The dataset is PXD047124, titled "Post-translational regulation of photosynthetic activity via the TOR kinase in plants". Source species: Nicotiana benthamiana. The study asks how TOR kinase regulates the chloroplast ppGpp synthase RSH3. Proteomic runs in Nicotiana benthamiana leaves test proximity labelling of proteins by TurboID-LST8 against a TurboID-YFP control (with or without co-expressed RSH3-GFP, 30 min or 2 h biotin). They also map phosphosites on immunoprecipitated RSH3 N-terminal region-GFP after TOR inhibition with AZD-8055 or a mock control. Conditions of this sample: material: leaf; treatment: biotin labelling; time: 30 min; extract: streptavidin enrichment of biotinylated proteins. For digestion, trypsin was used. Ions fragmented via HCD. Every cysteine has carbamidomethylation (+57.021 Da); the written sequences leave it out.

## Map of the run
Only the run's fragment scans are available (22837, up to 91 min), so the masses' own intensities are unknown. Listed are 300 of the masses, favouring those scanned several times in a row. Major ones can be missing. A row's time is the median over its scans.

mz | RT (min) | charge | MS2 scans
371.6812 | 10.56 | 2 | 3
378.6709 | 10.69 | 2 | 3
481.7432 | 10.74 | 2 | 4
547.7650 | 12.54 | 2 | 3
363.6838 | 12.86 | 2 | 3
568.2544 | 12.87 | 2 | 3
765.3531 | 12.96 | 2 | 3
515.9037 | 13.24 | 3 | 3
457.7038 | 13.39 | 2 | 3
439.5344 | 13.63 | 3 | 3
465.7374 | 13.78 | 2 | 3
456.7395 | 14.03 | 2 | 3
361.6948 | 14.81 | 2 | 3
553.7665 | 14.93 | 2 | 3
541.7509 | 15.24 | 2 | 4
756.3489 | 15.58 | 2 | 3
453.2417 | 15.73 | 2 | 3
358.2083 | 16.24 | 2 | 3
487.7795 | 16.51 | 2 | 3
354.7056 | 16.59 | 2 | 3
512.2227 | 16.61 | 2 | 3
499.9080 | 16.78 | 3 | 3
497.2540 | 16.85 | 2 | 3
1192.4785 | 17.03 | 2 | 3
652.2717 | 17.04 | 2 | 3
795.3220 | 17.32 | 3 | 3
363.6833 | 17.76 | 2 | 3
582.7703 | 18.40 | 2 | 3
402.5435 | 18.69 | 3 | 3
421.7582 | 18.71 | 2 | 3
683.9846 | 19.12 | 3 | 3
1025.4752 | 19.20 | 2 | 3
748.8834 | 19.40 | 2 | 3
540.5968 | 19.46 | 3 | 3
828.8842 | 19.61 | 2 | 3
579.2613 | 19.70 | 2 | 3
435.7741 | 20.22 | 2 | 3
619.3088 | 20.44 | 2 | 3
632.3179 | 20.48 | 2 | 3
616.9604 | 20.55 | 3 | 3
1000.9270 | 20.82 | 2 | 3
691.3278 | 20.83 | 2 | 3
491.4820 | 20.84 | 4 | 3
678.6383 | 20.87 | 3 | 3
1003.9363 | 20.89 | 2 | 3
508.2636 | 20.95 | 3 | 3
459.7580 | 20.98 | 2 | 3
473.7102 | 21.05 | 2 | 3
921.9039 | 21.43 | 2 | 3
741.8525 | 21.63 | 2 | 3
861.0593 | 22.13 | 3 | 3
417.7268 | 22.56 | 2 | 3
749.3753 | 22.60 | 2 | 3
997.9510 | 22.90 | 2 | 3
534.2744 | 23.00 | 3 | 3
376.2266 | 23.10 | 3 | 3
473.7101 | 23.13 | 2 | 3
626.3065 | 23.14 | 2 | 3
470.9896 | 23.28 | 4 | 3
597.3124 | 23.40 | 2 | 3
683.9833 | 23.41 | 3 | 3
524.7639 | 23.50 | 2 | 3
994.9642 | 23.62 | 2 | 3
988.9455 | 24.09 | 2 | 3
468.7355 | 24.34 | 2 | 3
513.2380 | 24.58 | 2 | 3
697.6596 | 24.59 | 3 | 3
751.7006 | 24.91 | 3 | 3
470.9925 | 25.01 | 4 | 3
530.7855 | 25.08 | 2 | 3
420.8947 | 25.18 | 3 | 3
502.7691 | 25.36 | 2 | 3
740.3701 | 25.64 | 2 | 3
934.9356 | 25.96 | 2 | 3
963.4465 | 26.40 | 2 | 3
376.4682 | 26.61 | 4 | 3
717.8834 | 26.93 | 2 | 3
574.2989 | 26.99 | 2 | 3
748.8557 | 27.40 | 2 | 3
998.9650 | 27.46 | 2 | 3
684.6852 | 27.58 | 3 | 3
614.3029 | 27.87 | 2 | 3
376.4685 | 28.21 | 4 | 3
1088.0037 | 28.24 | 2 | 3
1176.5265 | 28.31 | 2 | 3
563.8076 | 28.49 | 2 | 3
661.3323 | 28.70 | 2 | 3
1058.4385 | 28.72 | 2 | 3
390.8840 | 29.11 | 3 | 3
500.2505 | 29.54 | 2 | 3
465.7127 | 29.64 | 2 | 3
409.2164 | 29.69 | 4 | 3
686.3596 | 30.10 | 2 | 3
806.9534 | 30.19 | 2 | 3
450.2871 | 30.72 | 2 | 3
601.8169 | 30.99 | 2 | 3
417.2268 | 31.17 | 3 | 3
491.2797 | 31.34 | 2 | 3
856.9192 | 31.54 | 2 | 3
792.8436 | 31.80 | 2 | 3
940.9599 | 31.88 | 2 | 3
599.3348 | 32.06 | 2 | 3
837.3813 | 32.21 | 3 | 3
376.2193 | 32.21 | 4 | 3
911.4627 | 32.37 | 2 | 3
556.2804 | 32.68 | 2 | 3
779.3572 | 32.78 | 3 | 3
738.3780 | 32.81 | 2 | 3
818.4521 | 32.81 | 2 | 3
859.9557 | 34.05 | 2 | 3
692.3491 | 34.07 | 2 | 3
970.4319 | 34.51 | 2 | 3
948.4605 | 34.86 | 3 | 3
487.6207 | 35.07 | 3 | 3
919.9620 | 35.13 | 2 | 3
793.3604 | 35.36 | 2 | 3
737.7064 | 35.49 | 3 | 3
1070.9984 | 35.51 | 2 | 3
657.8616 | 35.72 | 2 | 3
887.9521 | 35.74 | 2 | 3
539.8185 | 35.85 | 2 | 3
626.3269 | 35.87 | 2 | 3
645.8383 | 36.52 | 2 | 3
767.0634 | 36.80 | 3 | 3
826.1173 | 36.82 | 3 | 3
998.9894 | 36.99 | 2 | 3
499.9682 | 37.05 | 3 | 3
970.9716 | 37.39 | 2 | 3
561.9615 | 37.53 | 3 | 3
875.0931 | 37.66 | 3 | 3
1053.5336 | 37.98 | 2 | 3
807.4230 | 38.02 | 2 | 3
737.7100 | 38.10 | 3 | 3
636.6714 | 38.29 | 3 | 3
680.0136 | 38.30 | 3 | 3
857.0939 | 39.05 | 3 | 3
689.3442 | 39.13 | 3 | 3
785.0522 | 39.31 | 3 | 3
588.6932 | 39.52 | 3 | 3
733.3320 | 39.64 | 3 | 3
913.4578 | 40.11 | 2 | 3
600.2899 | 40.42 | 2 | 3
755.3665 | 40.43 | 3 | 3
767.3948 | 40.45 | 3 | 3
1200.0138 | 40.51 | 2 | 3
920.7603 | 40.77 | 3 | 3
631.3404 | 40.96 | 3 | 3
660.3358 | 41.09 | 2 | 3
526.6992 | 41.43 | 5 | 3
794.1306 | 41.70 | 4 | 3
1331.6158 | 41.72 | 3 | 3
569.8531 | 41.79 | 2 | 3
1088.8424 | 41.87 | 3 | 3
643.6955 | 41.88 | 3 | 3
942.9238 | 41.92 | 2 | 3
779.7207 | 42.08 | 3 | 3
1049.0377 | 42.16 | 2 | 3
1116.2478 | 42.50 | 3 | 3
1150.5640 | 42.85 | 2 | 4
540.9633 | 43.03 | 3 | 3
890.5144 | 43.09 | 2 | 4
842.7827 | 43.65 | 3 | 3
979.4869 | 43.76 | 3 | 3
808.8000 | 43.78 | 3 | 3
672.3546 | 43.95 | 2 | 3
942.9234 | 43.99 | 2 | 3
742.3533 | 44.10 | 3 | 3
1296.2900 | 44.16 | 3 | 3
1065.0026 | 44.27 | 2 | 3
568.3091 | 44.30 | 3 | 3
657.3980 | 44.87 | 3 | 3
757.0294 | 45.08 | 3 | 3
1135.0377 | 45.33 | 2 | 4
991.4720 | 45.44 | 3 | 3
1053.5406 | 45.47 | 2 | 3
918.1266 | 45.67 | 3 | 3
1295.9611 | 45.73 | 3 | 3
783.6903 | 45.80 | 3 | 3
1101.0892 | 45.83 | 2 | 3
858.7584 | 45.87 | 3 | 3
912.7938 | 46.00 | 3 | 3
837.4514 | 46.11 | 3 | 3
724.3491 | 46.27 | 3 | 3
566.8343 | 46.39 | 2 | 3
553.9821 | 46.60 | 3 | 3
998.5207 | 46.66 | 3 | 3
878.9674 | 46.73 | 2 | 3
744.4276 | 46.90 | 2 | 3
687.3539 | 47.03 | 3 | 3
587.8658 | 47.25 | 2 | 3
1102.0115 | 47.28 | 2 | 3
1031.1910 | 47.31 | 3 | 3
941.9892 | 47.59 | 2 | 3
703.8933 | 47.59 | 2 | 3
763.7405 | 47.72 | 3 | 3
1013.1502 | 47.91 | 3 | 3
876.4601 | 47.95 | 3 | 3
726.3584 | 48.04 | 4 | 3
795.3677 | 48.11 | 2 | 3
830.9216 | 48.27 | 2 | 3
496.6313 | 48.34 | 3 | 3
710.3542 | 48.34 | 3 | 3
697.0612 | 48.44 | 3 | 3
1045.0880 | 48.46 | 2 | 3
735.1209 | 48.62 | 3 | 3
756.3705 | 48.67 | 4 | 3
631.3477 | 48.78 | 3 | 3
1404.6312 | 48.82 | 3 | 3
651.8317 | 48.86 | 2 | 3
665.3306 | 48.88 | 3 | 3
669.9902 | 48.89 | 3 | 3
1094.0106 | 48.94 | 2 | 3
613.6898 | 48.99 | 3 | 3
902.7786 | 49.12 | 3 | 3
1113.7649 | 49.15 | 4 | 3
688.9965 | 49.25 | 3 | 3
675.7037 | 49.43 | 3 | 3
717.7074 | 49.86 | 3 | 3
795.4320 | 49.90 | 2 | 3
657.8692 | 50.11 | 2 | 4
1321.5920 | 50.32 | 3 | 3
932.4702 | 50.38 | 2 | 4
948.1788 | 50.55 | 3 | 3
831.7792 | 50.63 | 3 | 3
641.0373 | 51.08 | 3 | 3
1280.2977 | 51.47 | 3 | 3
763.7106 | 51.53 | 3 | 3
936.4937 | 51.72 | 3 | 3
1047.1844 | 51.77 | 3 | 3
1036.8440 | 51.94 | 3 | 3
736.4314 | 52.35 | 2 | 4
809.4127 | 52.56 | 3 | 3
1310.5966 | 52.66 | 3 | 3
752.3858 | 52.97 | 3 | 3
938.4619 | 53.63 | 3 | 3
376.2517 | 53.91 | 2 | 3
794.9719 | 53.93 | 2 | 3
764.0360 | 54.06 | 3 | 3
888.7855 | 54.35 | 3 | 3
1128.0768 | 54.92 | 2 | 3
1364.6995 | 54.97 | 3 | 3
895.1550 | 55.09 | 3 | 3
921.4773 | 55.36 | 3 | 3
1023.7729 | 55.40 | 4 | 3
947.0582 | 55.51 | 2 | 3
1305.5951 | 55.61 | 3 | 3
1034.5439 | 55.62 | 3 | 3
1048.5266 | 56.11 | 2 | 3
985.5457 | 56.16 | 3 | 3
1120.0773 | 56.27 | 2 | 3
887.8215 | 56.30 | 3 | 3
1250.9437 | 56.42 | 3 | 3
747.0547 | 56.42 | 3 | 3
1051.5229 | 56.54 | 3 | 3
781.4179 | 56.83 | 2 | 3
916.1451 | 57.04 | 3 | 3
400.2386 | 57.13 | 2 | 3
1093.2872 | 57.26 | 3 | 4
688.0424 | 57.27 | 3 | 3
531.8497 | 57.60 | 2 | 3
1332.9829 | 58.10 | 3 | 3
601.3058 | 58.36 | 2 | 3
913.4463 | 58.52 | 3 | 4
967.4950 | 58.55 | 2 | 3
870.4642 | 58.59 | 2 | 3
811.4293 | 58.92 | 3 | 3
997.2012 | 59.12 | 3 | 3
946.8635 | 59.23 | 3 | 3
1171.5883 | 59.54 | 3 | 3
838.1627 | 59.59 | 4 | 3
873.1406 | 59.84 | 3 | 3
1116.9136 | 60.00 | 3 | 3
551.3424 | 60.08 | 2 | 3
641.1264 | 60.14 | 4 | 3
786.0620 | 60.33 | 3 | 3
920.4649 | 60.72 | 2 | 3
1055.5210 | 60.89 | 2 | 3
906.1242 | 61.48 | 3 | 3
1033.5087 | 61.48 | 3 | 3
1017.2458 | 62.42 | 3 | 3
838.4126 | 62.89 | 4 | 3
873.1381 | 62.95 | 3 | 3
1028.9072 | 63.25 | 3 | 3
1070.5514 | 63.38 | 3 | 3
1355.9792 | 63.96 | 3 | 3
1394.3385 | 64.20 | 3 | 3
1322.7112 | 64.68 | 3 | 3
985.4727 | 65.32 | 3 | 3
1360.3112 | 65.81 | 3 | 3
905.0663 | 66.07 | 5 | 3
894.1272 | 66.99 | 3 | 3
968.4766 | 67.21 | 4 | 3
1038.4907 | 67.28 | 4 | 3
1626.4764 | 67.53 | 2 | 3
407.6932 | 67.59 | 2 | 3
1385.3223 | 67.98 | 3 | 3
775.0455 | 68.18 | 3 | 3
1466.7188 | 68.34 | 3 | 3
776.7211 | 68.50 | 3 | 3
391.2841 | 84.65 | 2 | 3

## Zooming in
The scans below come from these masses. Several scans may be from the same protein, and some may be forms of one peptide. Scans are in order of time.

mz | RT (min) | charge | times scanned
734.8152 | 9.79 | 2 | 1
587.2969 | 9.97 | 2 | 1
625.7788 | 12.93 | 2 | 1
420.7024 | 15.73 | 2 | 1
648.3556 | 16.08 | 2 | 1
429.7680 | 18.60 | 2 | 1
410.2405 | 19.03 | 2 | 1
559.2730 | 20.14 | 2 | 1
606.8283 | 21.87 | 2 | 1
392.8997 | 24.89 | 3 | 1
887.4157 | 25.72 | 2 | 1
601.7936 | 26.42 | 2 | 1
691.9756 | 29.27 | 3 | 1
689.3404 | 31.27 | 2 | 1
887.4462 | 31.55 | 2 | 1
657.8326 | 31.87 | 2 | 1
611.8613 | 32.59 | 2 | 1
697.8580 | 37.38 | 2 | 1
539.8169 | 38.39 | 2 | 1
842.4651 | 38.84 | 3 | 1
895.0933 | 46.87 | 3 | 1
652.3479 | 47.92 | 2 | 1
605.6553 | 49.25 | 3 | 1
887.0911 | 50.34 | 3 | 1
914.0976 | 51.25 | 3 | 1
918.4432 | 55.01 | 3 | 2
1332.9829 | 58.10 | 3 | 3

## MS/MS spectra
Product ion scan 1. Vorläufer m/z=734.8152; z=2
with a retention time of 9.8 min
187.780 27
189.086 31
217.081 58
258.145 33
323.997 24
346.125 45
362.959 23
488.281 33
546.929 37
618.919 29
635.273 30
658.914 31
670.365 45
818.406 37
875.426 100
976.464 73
First choice: SEEM(+15.99)TGDNTNVQK - 99%
Protein: ABC-type xenobiotic transporter (LOC104231799, A0A1U7X896, Nicotiana sylvestris)
Matched peaks: 875.426 [y8], 976.464 [y9], 217.081 [b2], 346.125 [b3], 818.406 [y7], 258.145 [y2-NH3], 488.281 [y4], 189.086 [a2]

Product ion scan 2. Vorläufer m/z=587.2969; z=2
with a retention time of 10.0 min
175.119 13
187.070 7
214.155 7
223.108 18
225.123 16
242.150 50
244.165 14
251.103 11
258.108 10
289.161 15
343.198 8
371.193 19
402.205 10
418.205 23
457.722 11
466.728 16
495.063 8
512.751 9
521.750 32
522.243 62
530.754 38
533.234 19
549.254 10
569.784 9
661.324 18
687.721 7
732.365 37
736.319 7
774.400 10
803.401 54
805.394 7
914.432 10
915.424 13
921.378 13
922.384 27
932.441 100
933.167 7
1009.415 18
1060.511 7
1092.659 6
First choice: IQEAAKDENR - 99%
Protein: Methylenetetrahydrofolate reductase (LOC104221026, A0A1U7W7S0, Nicotiana sylvestris)
Matched peaks: 932.441 [y8], 522.243 [y9-NH3 2+], 803.401 [y7], 242.150 [b2], 530.754 [y9 2+], 732.365 [y6], 521.750 [y9-H2O 2+], 418.205 [y3], 533.234 [y4], 371.193 [b3], 661.324 [y5], 225.123 [b2-NH3], 466.728 [y8 2+], 289.161 [y2], 915.424 [y8-NH3], 175.119 [y1], 457.722 [y8-H2O 2+], 914.432 [y8-H2O], 258.108 [int. QE], 402.205 [y7 2+], 343.198 [a3], 1060.511 [y9], 214.155 [a2]

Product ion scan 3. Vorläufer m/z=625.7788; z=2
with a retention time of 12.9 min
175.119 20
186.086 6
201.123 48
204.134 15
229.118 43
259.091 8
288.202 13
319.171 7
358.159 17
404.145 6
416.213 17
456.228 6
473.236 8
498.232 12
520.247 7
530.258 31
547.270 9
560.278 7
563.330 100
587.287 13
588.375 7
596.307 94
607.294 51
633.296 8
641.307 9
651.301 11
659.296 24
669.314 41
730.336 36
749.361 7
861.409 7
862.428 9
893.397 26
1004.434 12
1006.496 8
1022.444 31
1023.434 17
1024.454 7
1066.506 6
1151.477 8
First choice: VEEYAEGGPN(+0.98)GK - 98%
Protein: ADP-ribosylation factor GTPase-activating protein AGD6 (LOC107761508, A0A1S3X678, Nicotiana tabacum)
Matched peaks: 201.123 [a2], 229.118 [b2], 730.336 [y8], 530.258 [y6], 1022.444 [y10], 893.397 [y9], 659.296 [y7], 358.159 [b3], 416.213 [y4], 204.134 [y2], 1004.434 [y10-H2O], 1151.477 [y11], 473.236 [y5]

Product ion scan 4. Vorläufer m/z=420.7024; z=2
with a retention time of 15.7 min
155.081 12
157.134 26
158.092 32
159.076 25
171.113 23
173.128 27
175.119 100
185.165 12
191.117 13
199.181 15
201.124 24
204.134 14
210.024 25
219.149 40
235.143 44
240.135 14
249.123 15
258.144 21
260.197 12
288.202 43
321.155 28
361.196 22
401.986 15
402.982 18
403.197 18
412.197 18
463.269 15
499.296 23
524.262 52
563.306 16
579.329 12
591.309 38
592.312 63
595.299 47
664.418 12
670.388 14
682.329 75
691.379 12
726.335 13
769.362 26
First choice: ASSAYWR - 99%
Protein: Threonine--tRNA ligase, mitochondrial 1 (LOC107831509, A0AC58TJD2, Nicotiana tabacum)
Matched peaks: 175.119 [y1], 682.329 [y5], 524.262 [y3], 595.299 [y4], 158.092 [y1-NH3], 769.362 [y6], 159.076 [b2], 361.196 [y2]

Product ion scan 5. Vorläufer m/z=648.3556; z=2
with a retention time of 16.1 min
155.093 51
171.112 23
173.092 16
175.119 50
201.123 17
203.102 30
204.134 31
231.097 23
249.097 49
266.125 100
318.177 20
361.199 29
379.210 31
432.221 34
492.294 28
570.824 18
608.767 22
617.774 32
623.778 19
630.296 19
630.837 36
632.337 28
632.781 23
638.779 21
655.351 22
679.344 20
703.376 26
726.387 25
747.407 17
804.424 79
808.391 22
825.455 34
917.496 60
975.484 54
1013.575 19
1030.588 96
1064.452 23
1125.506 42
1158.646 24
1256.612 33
First choice: HQLITATVNNGK - 99%
Protein: a variant or close relative of Oxygen-evolving enhancer protein 2-2, chloroplastic (PSBP2, P18212, Nicotiana tabacum)
Matched peaks: 266.125 [b2], 1030.588 [y10], 804.424 [y8], 917.496 [y9], 249.097 [b2-NH3], 432.221 [y4], 204.134 [y2], 379.210 [b3], 361.199 [b3-H2O], 492.294 [b4], 632.337 [y6], 703.376 [y7], 1158.646 [y11], 318.177 [y3], 1013.575 [y10-NH3], 570.824 [y11-H2O 2+], 201.123 [int. TV], 747.407 [b7-H2O], 173.092 [int. TA]

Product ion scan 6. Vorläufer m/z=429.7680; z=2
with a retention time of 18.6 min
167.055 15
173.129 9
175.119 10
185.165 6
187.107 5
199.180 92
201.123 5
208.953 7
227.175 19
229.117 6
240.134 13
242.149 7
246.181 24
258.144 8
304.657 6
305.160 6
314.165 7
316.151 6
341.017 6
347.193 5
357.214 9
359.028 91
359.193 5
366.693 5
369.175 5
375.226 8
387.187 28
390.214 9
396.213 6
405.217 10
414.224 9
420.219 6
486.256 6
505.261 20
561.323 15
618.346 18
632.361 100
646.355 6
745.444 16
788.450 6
First choice: LIASVEVK - 98%
Protein: Kirola-like (LOC104224616, A0A1U7WBI9, Nicotiana sylvestris)
Matched peaks: 632.361 [y6], 199.180 [a2], 387.187 [int. ASVE], 246.181 [y2], 227.175 [b2], 745.444 [y7], 561.323 [y5], 240.134 [int. ASV-H2O], 357.214 [y3-H2O], 375.226 [y3], 258.144 [int. ASV], 316.151 [int. SVE], 229.117 [int. VE], 201.123 [int. VE-CO], 187.107 [int. SV]

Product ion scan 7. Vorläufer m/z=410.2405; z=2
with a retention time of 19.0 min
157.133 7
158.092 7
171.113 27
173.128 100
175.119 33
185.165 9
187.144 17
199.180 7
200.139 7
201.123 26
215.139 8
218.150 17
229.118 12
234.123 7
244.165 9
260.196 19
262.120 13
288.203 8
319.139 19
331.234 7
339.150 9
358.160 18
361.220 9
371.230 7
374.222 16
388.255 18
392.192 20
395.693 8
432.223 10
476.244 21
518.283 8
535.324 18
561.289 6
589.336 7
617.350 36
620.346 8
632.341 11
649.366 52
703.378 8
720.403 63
First choice: VANFGLAK - 99%
Protein: LysM domain receptor-like kinase 4 (LOC104214957, A0A1U7VKX9, Nicotiana sylvestris)
Matched peaks: 720.403 [y7], 649.366 [y6], 171.113 [b2], 201.123 [y2-NH3], 319.139 [int. NFG], 388.255 [y4], 535.324 [y5], 218.150 [y2], 632.341 [y6-NH3], 432.223 [b4], 703.378 [y7-NH3], 371.230 [y4-NH3], 331.234 [y3], 200.139 [y2-H2O]

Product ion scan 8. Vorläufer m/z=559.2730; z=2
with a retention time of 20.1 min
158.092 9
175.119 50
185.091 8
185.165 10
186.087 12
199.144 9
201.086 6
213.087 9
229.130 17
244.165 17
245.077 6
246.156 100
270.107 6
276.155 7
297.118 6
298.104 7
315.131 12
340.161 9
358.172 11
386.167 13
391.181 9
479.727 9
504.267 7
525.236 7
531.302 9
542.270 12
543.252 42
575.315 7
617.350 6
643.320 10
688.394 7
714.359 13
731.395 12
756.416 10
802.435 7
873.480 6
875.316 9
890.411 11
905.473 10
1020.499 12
First choice: EDAANLIDEK - 90%
Protein: Protein disulfide-isomerase (PDI2, A0A9E7VCB0, Nicotiana benthamiana)
Matched peaks: 714.359 [y6-NH3], 731.395 [y6], 391.181 [y3], 802.435 [y7], 276.155 [y2], 504.267 [y4], 298.104 [b3-H2O], 617.350 [y5], 245.077 [b2], 873.480 [y8]

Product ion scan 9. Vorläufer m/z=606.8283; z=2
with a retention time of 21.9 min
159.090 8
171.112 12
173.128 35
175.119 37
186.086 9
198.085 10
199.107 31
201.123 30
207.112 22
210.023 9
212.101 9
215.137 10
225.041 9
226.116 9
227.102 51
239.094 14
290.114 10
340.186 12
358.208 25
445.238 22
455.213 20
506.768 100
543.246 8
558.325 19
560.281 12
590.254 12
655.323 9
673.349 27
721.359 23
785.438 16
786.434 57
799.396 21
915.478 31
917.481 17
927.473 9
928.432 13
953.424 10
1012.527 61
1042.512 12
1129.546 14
First choice: VTPEIDISPNK - 99%
Protein: Protein TIC 214 (TIC214, Q3C1P6, Nicotiana sylvestris)
Matched peaks: 506.768 [y9 2+], 1012.527 [y9], 786.434 [y7], 227.102 [int. PE], 173.128 [a2], 915.478 [y8], 199.107 [int. TP], 201.123 [b2], 673.349 [y6], 358.208 [y3], 445.238 [y4], 455.213 [int. PEID], 558.325 [y5], 340.186 [int. PEI], 171.112 [int. TP-CO], 655.323 [b6], 212.101 [int. PN]

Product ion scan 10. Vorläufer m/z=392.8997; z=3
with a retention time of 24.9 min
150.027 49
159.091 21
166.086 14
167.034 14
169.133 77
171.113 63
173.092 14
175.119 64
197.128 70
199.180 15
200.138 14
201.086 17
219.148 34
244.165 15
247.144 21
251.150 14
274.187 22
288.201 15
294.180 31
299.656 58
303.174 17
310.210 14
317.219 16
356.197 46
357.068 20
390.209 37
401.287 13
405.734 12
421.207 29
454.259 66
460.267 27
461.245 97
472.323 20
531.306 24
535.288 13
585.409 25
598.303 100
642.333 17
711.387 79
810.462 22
First choice: GLVPVLHAGSAR - 99%
Protein: Pyruvate kinase, cytosolic isozyme (Q42954, Nicotiana tabacum)
Matched peaks: 598.303 [y6], 461.245 [y5], 711.387 [y7], 169.133 [int. VP-CO], 197.128 [int. VP], 454.259 [y9 2+], 175.119 [y1], 171.113 [b2], 299.656 [y6 2+], 356.197 [y7 2+], 390.209 [y4], 810.462 [y8], 303.174 [y9 3+], 251.150 [int. LH], 310.210 [int. LVP], 405.734 [y8 2+]

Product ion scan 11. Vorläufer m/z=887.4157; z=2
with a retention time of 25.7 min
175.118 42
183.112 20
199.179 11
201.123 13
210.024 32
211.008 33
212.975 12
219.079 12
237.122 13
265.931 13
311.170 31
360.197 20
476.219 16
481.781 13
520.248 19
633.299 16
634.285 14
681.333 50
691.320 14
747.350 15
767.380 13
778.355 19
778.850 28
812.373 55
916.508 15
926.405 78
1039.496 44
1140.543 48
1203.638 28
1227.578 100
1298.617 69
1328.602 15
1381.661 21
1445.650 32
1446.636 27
First choice: VTQM(+15.99)ASTLNMSSFANR - 99%
Protein: Syntaxin-51-like (LOC104234766, A0A1U7XJR0, Nicotiana sylvestris)
Matched peaks: 1227.578 [y11], 926.405 [y8], 1298.617 [y12], 812.373 [y7], 681.333 [y6], 1140.543 [y10], 1039.496 [y9], 175.118 [y1], 1445.650 [y13], 311.170 [b3-H2O], 778.850 [y14-NH3 2+], 360.197 [y3], 183.112 [b2-H2O], 520.248 [y9 2+], 778.355 [y14-H2O 2+], 476.219 [b4], 634.285 [b6], 201.123 [b2], 219.079 [int. M(+15.99)A]

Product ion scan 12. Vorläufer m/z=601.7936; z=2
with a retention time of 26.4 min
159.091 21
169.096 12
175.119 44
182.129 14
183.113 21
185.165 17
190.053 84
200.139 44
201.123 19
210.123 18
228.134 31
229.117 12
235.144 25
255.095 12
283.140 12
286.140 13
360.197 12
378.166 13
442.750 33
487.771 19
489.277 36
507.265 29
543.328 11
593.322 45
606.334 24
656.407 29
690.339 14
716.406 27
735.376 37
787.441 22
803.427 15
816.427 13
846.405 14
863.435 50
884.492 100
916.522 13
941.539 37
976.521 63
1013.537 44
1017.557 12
First choice: (+42.01)-M(+15.99)EPANLSNLR - 99%
Protein: Pleiotropic drug resistance protein 1 (PDR1, Q76CU2, Nicotiana tabacum)
Matched peaks: 884.492 [y8], 190.053 [b1], 1013.537 [y9], 175.119 [y1], 489.277 [y4], 442.750 [y8 2+], 716.406 [y6], 787.441 [y7], 255.095 [b2-CH4SO], 283.140 [int. PAN]

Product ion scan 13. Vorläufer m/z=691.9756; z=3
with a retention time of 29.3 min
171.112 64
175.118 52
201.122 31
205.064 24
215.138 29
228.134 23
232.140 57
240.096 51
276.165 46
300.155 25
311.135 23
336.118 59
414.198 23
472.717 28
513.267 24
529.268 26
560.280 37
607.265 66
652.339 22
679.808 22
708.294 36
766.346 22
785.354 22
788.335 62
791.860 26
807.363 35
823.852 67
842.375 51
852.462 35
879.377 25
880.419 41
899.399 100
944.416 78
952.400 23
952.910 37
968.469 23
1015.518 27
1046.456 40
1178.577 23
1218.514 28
First choice: AVEQAGCDWIHVDVM(+15.99)DGR - 99%
Protein: ribulose-phosphate 3-epimerase (LOC104244652, A0A1U7Y5L6, Nicotiana sylvestris)
Matched peaks: 944.416 [y8], 823.852 [y14 2+], 171.112 [b2], 788.335 [y13 2+], 232.140 [y2], 175.118 [y1], 880.419 [y8-CH4SO], 708.294 [y6], 807.363 [y7], 472.717 [y8 2+], 529.268 [y5-CH4SO], 879.377 [y15-NH3 2+], 300.155 [b3], 952.400 [y16 2+], 679.808 [y11 2+]

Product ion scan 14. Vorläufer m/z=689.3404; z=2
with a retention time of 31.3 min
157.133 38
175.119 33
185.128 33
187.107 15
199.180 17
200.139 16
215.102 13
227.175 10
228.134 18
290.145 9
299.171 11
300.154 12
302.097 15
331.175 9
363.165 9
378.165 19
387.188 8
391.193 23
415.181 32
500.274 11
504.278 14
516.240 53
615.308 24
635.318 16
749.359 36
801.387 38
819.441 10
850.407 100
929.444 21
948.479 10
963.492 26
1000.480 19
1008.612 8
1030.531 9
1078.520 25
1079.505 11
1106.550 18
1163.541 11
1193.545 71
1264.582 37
First choice: IADDITNMISER - 99%
Protein: Syntaxin-51-like (LOC104234766, A0A1U7XJR0, Nicotiana sylvestris)
Matched peaks: 850.407 [y7], 1193.545 [y10], 157.133 [a2], 1264.582 [y11], 749.359 [y6], 185.128 [b2], 175.119 [y1], 415.181 [b4], 963.492 [y8], 1078.520 [y9], 391.193 [y3], 635.318 [y5], 302.097 [int. ADD], 504.278 [y4], 300.154 [b3], 387.188 [a4]

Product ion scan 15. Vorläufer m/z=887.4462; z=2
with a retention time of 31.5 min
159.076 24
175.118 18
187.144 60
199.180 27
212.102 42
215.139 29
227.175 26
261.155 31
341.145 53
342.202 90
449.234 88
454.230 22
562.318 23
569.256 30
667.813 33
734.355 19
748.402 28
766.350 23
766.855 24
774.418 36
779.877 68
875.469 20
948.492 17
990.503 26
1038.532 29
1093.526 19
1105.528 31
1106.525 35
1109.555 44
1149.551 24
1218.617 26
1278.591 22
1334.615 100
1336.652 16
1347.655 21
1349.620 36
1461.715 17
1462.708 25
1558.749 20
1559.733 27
First choice: TLPNELDNQWISTNK picked at isotope +1 - 99%
Protein: Protein TIC 214 (TIC214, Q3C1P6, Nicotiana sylvestris)
Matched peaks: 449.234 [y4], 779.877 [y13 2+], 187.144 [a2], 341.145 [int. PNE], 1106.525 [y9 13C], 261.155 [y2], 1105.528 [y9], 569.256 [int. PNELD], 215.139 [b2], 748.402 [y6], 1218.617 [y10], 990.503 [y8], 1462.708 [y12 13C], 766.350 [b7-NH3], 562.318 [y5], 454.230 [int. LPNE], 1347.655 [y11], 1558.749 [y13], 1461.715 [y12]

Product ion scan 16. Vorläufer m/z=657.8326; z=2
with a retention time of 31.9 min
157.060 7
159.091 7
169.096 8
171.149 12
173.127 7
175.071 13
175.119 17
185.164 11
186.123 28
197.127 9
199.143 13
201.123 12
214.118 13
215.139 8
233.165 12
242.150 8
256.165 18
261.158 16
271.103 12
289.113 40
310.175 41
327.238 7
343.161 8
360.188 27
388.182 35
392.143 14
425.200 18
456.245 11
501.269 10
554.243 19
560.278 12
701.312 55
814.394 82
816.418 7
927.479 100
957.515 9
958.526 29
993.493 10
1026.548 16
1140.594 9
First choice: SSNVLLFEDYK - 99%
Protein: non-specific protein-tyrosine kinase (LOC104241303, A0A1U7XR47, Nicotiana sylvestris)
Matched peaks: 927.479 [y7], 814.394 [y6], 701.312 [y5], 310.175 [y2], 289.113 [b3], 388.182 [b4], 186.123 [int. NV-CO], 360.188 [a4], 554.243 [y4], 425.200 [y3], 1026.548 [y8], 261.158 [int. LF], 392.143 [int. FED], 214.118 [int. NV], 175.071 [b2], 233.165 [int. LF-CO], 271.103 [b3-H2O], 501.269 [b5], 1140.594 [y9], 157.060 [b2-H2O]

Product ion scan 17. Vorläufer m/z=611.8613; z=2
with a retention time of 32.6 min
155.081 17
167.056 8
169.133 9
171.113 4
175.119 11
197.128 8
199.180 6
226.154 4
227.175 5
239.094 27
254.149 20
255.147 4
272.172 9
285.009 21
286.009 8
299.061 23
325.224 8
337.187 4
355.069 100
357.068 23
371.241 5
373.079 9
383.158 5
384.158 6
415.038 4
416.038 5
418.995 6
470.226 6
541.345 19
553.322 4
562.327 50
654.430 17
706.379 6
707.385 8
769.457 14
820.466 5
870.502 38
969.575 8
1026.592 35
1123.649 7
First choice: VPGVTDLGLVPR - 99%
Protein: Glyoxysomal fatty acid beta-oxidation multifunctional protein MFP-a (LOC104220198, A0A1U7VWJ8, Nicotiana sylvestris)
Matched peaks: 562.327 [y11 2+], 870.502 [y8], 1026.592 [y10], 254.149 [b3], 541.345 [y5], 155.081 [int. PG], 654.430 [y6], 769.457 [y7], 175.119 [y1], 169.133 [a2], 272.172 [y2], 969.575 [y9], 197.128 [b2], 1123.649 [y11], 470.226 [int. PGVTD], 371.241 [y3], 226.154 [a3], 171.113 [int. LG], 553.322 [y11-H2O 2+], 255.147 [y2-NH3]

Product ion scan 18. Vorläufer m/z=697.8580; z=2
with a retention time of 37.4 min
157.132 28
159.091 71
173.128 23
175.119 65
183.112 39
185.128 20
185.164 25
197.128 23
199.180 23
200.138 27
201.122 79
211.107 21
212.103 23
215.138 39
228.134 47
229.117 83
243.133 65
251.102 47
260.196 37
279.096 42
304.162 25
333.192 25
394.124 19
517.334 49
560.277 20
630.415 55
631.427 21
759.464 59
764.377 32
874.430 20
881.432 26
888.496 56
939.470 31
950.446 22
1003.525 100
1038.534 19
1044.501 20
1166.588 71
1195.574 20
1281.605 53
First choice: LDYDEEISAVLK - 99%
Protein: FAM10 family protein At4g22670-like isoform X1 (LOC104229745, A0A1U7WQ81, Nicotiana sylvestris)
Matched peaks: 1003.525 [y9], 229.117 [b2], 201.122 [a2], 1166.588 [y10], 243.133 [int. EI], 759.464 [y7], 888.496 [y8], 630.415 [y6], 1281.605 [y11], 517.334 [y5], 251.102 [int. DY-CO], 279.096 [int. DY], 215.138 [int. EI-CO], 260.196 [y2], 211.107 [b2-H2O], 394.124 [int. DYD]

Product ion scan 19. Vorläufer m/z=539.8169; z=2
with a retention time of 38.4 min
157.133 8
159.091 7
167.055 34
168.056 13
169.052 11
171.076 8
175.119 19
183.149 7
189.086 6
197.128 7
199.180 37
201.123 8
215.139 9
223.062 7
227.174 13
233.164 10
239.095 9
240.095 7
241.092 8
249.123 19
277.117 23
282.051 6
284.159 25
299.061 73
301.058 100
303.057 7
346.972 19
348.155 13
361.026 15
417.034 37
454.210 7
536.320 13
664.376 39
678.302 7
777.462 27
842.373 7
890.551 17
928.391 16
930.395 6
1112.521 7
First choice: STLIQTLFR - 99%
Protein: ABC-type xenobiotic transporter (LOC104231799, A0A1U7X896, Nicotiana sylvestris)
Matched peaks: 664.376 [y5], 777.462 [y6], 284.159 [b3-H2O], 175.119 [y1], 890.551 [y7], 536.320 [y4], 171.076 [b2-H2O], 189.086 [b2]

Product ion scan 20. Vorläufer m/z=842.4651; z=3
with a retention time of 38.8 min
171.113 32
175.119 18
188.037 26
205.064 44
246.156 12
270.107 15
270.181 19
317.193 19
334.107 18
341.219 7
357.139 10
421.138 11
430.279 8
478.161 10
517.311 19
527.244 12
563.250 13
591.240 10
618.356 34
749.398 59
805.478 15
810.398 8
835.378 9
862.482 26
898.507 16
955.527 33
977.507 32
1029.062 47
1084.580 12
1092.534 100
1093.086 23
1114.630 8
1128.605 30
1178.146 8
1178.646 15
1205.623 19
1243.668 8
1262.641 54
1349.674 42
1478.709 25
First choice: AVVAQFNADQLLTERPQVSALVR - 90%
Protein: Prohibitin (LOC104246654, A0A1U7Y9L8, Nicotiana sylvestris)
Matched peaks: 1029.062 [y18 2+], 955.527 [y17 2+], 171.113 [b2], 1128.605 [y20 2+], 1093.086 [y19 2+], 270.181 [b3], 175.119 [y1], 898.507 [y16 2+], 1178.646 [y21 2+ 13C], 805.478 [y14 2+], 1084.580 [y19-NH3 2+], 1178.146 [y21 2+], 341.219 [b4]
Probably co-isolated: GM(+15.99)ESGIDDIMTSLAAR, charge 2, m/z 841.89; its peaks: 205.064 [b2], 246.156 [y2], 317.193 [y3], 334.107 [b3], 421.138 [b4], 430.279 [y4], 478.161 [b5], 517.311 [y5], 618.356 [y6], 749.398 [y7], 862.482 [y8], 977.507 [y9], 1092.534 [y10], 1205.623 [y11], 1262.641 [y12], 1349.674 [y13], 1478.709 [y14]

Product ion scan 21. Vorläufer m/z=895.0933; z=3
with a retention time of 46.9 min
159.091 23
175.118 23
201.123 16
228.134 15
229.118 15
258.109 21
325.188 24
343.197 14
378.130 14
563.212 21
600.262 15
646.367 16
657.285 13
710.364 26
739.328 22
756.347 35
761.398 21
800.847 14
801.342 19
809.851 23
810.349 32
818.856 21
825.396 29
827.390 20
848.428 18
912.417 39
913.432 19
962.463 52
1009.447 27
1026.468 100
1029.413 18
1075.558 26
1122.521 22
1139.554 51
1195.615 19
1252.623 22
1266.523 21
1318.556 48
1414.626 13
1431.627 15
First choice: VENQEGVANFDDILLNSDAFM(+15.99)VAR - 99%
Protein: Pyruvate kinase, cytosolic isozyme (Q42954, Nicotiana tabacum)
Matched peaks: 1026.468 [y9], 962.463 [y9-CH4SO], 1139.554 [y10], 1318.556 [b12], 912.417 [y8], 756.347 [b7], 810.349 [b8-NH3], 825.396 [y7], 1009.447 [y9-NH3], 710.364 [y6], 1075.558 [y10-CH4SO], 175.118 [y1], 1252.623 [y11], 1122.521 [y10-NH3], 739.328 [b7-NH3], 761.398 [y7-CH4SO], 258.109 [int. QE], 827.390 [b8], 848.428 [y8-CH4SO], 201.123 [a2], 646.367 [y6-CH4SO], 228.134 [int. LN], 600.262 [b5], 1431.627 [b13], 229.118 [b2], 378.130 [int. FDD], 1414.626 [b13-NH3], 657.285 [b6]

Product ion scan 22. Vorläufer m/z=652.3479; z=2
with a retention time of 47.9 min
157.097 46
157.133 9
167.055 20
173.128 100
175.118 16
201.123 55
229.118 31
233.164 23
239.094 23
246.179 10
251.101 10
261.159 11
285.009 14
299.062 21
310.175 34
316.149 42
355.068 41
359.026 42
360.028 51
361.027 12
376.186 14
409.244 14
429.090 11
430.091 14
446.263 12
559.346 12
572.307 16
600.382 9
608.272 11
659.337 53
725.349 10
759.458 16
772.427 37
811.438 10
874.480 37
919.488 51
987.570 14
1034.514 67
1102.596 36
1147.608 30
First choice: GVLDFISYVYK - 99%
Protein: Threonine--tRNA ligase, mitochondrial 1 (LOC107831509, A0AC58TJD2, Nicotiana tabacum)
Matched peaks: 1034.514 [y8], 659.337 [y5], 919.488 [y7], 157.097 [b2], 772.427 [y6], 310.175 [y2], 1147.608 [y9], 572.307 [y4], 409.244 [y3], 376.186 [int. LDF]
Probably co-isolated: SLDLDSIIAEVK, charge 2, m/z 651.86; its peaks: 201.123 [b2], 246.179 [y2], 316.149 [b3], 446.263 [y4], 559.346 [y5], 759.458 [y7], 987.570 [y9], 1102.596 [y10]

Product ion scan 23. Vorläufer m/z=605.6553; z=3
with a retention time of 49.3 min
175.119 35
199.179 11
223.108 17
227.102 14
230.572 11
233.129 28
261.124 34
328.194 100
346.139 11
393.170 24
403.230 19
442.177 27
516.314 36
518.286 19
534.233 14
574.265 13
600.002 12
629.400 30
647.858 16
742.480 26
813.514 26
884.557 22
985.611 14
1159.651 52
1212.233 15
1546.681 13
First choice: M(+15.99)FFPYTQAALLLVER - 99%
Protein: Glyoxysomal fatty acid beta-oxidation multifunctional protein MFP-a (LOC104220198, A0A1U7VWJ8, Nicotiana sylvestris)
Matched peaks: 516.314 [y4], 175.119 [y1], 629.400 [y5], 442.177 [b3], 742.480 [y6], 813.514 [y7], 884.557 [y8], 403.230 [y3]

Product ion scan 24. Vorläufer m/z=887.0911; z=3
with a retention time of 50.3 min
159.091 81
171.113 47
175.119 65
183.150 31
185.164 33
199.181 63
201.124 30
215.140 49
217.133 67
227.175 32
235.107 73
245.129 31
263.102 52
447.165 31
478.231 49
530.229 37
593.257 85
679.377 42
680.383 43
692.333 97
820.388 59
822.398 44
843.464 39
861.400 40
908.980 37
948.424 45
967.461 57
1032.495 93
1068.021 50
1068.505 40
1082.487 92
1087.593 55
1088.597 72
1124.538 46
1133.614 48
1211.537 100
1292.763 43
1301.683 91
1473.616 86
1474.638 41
First choice: LLKPFDEPFVDFEDFQVDAMEK - 99%
Protein: Protein disulfide-isomerase (PDI2, A0A9E7VCB0, Nicotiana benthamiana)
Matched peaks: 1211.537 [y10], 692.333 [y6], 1082.487 [y9], 1301.683 [b11], 1473.616 [y12], 593.257 [y5], 235.107 [int. FD-CO], 1088.597 [b9 13C], 217.133 [int. PF-CO], 199.181 [a2], 820.388 [y7], 967.461 [y8], 1087.593 [b9], 263.102 [int. FD], 478.231 [y4], 843.464 [b7], 227.175 [b2], 245.129 [int. PF]

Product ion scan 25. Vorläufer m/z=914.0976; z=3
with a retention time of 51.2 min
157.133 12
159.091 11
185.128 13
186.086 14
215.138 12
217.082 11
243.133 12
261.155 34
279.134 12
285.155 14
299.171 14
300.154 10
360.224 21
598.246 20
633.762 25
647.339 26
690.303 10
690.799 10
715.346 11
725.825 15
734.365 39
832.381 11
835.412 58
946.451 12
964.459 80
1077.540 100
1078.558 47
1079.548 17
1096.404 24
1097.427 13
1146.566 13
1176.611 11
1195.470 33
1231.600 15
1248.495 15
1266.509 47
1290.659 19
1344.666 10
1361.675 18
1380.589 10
First choice: TDSEGGFESDAVAIANVLETSSAEVGGK - 99%
Protein: Oxygen-evolving enhancer protein 2-2, chloroplastic (PSBP2, P18212, Nicotiana tabacum)
Matched peaks: 1077.540 [y11], 964.459 [y10], 835.412 [y9], 1266.509 [b13], 734.365 [y8], 261.155 [y3], 1195.470 [b12], 647.339 [y7], 1096.404 [b11], 360.224 [y4], 1290.659 [y13], 1361.675 [y14], 1248.495 [b13-H2O], 186.086 [int. AN], 299.171 [int. IAN], 285.155 [int. ANV], 185.128 [int. AI], 946.451 [y10-H2O], 215.138 [int. LE-CO], 157.133 [int. AI-CO], 243.133 [int. LE], 1176.611 [y12], 217.082 [b2], 300.154 [int. AEV], 1344.666 [y14-NH3]

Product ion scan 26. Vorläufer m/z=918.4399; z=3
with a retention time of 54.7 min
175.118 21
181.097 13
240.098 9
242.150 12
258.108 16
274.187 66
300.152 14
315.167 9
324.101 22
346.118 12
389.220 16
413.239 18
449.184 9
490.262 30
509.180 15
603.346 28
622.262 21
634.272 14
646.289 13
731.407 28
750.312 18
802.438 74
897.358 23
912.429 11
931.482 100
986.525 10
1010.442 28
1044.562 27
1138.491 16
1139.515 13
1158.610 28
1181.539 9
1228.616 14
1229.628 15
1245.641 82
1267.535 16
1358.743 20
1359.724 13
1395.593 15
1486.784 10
First choice: YCGQLQM(+15.99)IQEQISNLEAQITDVR - 90%
Protein: Keratin, type I cytoskeletal 9 (KRT9, P35527, Homo sapiens) (or a close relative), a common contaminant
Matched peaks: 931.482 [y8], 1245.641 [y11], 802.438 [y7], 274.187 [y2], 490.262 [y4], 1158.610 [y10], 603.346 [y5], 731.407 [y6], 1010.442 [b8], 1044.562 [y9], 897.358 [b7], 324.101 [b2], 175.118 [y1], 622.262 [b5], 258.108 [int. QE], 1138.491 [b9], 1267.535 [b10], 509.180 [b4], 1395.593 [b11], 1229.628 [y11-NH3 13C], 1228.616 [y11-NH3], 346.118 [int. CGQ], 242.150 [int. QL], 1486.784 [y13], 240.098 [int. QE-H2O], 315.167 [int. ISN]

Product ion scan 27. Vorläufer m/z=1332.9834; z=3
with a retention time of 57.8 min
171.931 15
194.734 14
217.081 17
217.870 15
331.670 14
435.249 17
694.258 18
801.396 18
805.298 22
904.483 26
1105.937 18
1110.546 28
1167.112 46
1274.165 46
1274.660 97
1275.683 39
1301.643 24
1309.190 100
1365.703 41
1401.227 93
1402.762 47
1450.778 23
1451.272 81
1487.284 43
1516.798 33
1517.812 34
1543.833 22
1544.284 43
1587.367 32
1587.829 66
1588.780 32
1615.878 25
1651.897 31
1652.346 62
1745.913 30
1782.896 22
First choice: TDSEGGFESDAVAIANVLETSSAEVGGKPYYYLSVLTR picked at isotope +1 - 30%
Protein: Oxygen-evolving enhancer protein 2-2, chloroplastic (PSBP2, P18212, Nicotiana tabacum), if the peptide is right
Matched peaks: 1309.190 [y24 2+], 1274.660 [y10], 1401.227 [y26 2+], 1451.272 [y27 2+ 13C], 1402.762 [y11], 1167.112 [y21 2+], 1365.703 [y25 2+], 1517.812 [y13 13C], 1516.798 [y13], 1110.546 [y20 2+], 1615.878 [y14], 1450.778 [y27 2+], 805.298 [b8-H2O], 1543.833 [y29 2+], 694.258 [b7], 217.081 [b2]

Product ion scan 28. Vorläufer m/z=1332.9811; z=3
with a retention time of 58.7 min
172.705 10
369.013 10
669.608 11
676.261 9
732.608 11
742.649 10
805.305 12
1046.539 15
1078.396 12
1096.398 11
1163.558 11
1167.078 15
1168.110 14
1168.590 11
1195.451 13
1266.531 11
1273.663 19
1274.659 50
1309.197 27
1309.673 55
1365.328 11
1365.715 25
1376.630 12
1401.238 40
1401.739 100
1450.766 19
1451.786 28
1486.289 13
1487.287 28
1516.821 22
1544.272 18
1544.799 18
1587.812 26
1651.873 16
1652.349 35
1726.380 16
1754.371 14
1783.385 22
First choice: TDSEGGFESDAVAIANVLETSSAEVGGKPYYYLSVLTR picked at isotope +1 - 35%; TDSEGGFESDAVAIAN(+0.98)VLETSSAEVGGKPYYYLSVLTR - 10%
Protein: Oxygen-evolving enhancer protein 2-2, chloroplastic (PSBP2, P18212, Nicotiana tabacum), if the peptide is right
Matched peaks, assuming the first: 1401.739 [y26 2+ 13C], 1274.659 [y10], 1401.238 [y26 2+], 1309.197 [y24 2+], 1365.715 [y25 2+], 1516.821 [y13], 1450.766 [y27 2+], 1273.663 [y23 2+], 1651.873 [y31 2+], 1195.451 [b12], 1486.289 [y28 2+], 805.305 [b8-H2O], 1078.396 [b11-H2O], 1096.398 [b11], 1266.531 [b13], 676.261 [b7-H2O]

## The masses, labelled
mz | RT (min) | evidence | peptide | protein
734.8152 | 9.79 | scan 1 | SEEM(+15.99)TGDNTNVQK | ABC-type xenobiotic transporter (A0A1U7X896)
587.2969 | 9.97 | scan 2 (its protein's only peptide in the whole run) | IQEAAKDENR | Methylenetetrahydrofolate reductase (A0A1U7W7S0) (rests on one peptide)
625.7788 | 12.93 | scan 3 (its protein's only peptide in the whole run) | VEEYAEGGPN(+0.98)GK | ADP-ribosylation factor GTPase-activating protein AGD6 (A0A1S3X678) (rests on one peptide)
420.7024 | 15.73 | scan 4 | ASSAYWR | Threonine--tRNA ligase, mitochondrial 1 (A0AC58TJD2)
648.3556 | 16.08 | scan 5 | HQLITATVNNGK | a variant or close relative of PSBP2
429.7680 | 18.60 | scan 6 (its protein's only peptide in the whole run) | LIASVEVK | Kirola-like (A0A1U7WBI9) (rests on one peptide)
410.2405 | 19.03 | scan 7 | VANFGLAK | LysM domain receptor-like kinase 4 (A0A1U7VKX9)
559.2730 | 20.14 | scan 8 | EDAANLIDEK | PDI2
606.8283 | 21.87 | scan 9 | VTPEIDISPNK | TIC214
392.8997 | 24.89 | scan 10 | GLVPVLHAGSAR | Pyruvate kinase, cytosolic isozyme (Q42954)
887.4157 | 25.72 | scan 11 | VTQM(+15.99)ASTLNMSSFANR | Syntaxin-51-like (A0A1U7XJR0)
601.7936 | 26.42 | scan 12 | (+42.01)-M(+15.99)EPANLSNLR | PDR1
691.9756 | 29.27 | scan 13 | AVEQAGCDWIHVDVM(+15.99)DGR | ribulose-phosphate 3-epimerase (A0A1U7Y5L6)
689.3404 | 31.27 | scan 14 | IADDITNMISER | Syntaxin-51-like (A0A1U7XJR0)
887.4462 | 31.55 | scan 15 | TLPNELDNQWISTNK picked at isotope +1 | TIC214
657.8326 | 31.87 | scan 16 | SSNVLLFEDYK | non-specific protein-tyrosine kinase (A0A1U7XR47)
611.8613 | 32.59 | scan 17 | VPGVTDLGLVPR | Glyoxysomal fatty acid beta-oxidation multifunctional protein MFP-a (A0A1U7VWJ8)
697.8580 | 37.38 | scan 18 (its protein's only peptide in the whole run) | LDYDEEISAVLK | FAM10 family protein At4g22670-like isoform X1 (A0A1U7WQ81) (rests on one peptide)
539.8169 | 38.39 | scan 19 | STLIQTLFR | ABC-type xenobiotic transporter (A0A1U7X896)
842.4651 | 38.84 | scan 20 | AVVAQFNADQLLTERPQVSALVR | Prohibitin (A0A1U7Y9L8)
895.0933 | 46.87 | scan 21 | VENQEGVANFDDILLNSDAFM(+15.99)VAR | Pyruvate kinase, cytosolic isozyme (Q42954)
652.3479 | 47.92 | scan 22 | GVLDFISYVYK | Threonine--tRNA ligase, mitochondrial 1 (A0AC58TJD2)
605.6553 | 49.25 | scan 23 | M(+15.99)FFPYTQAALLLVER | Glyoxysomal fatty acid beta-oxidation multifunctional protein MFP-a (A0A1U7VWJ8)
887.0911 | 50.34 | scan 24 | LLKPFDEPFVDFEDFQVDAMEK | PDI2
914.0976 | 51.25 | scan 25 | TDSEGGFESDAVAIANVLETSSAEVGGK | PSBP2
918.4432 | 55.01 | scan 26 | YCGQLQM(+15.99)IQEQISNLEAQITDVR | KRT9 of Homo sapiens (or a close relative), a contaminant
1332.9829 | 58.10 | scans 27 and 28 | TDSEGGFESDAVAIANVLETSSAEVGGKPYYYLSVLTR picked at isotope +1 (only a guess) | PSBP2, if the peptide is right

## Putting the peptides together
- Scans 1 and 19: 2 peptides of ABC-type xenobiotic transporter (LOC104231799, A0A1U7X896, Nicotiana sylvestris). These scans cover residues 111-123 and 534-542 of its 743 residues.
- Scans 4 and 22: 2 peptides of Threonine--tRNA ligase, mitochondrial 1 (LOC107831509, A0AC58TJD2, Nicotiana tabacum). These scans cover residues 290-296 and 488-498 of its 725 residues.
- Scans 5 and 25: 2 peptides of Oxygen-evolving enhancer protein 2-2, chloroplastic (PSBP2, P18212, Nicotiana tabacum) or of its close relatives. Scans 27 and 28 may belong here too.
- Scans 8 and 24: 2 peptides of Protein disulfide-isomerase (PDI2, A0A9E7VCB0, Nicotiana benthamiana). These scans cover residues 150-159 and 213-234 of its 496 residues.
- Scans 9 and 15: 2 peptides of Protein TIC 214 (TIC214, Q3C1P6, Nicotiana sylvestris). These scans cover residues 454-468 and 1106-1116 of its 1901 residues.
- Scans 10 and 21: 2 peptides of Pyruvate kinase, cytosolic isozyme (Q42954, Nicotiana tabacum). These scans cover residues 239-262 and 449-460 of its 508 residues.
- Scans 11 and 14: 2 peptides of Syntaxin-51-like (LOC104234766, A0A1U7XJR0, Nicotiana sylvestris). These scans cover residues 18-29 and 92-107 of its 233 residues.
- Scans 17 and 23: 2 peptides of Glyoxysomal fatty acid beta-oxidation multifunctional protein MFP-a (LOC104220198, A0A1U7VWJ8, Nicotiana sylvestris). These scans cover residues 299-310 and 501-515 of its 725 residues.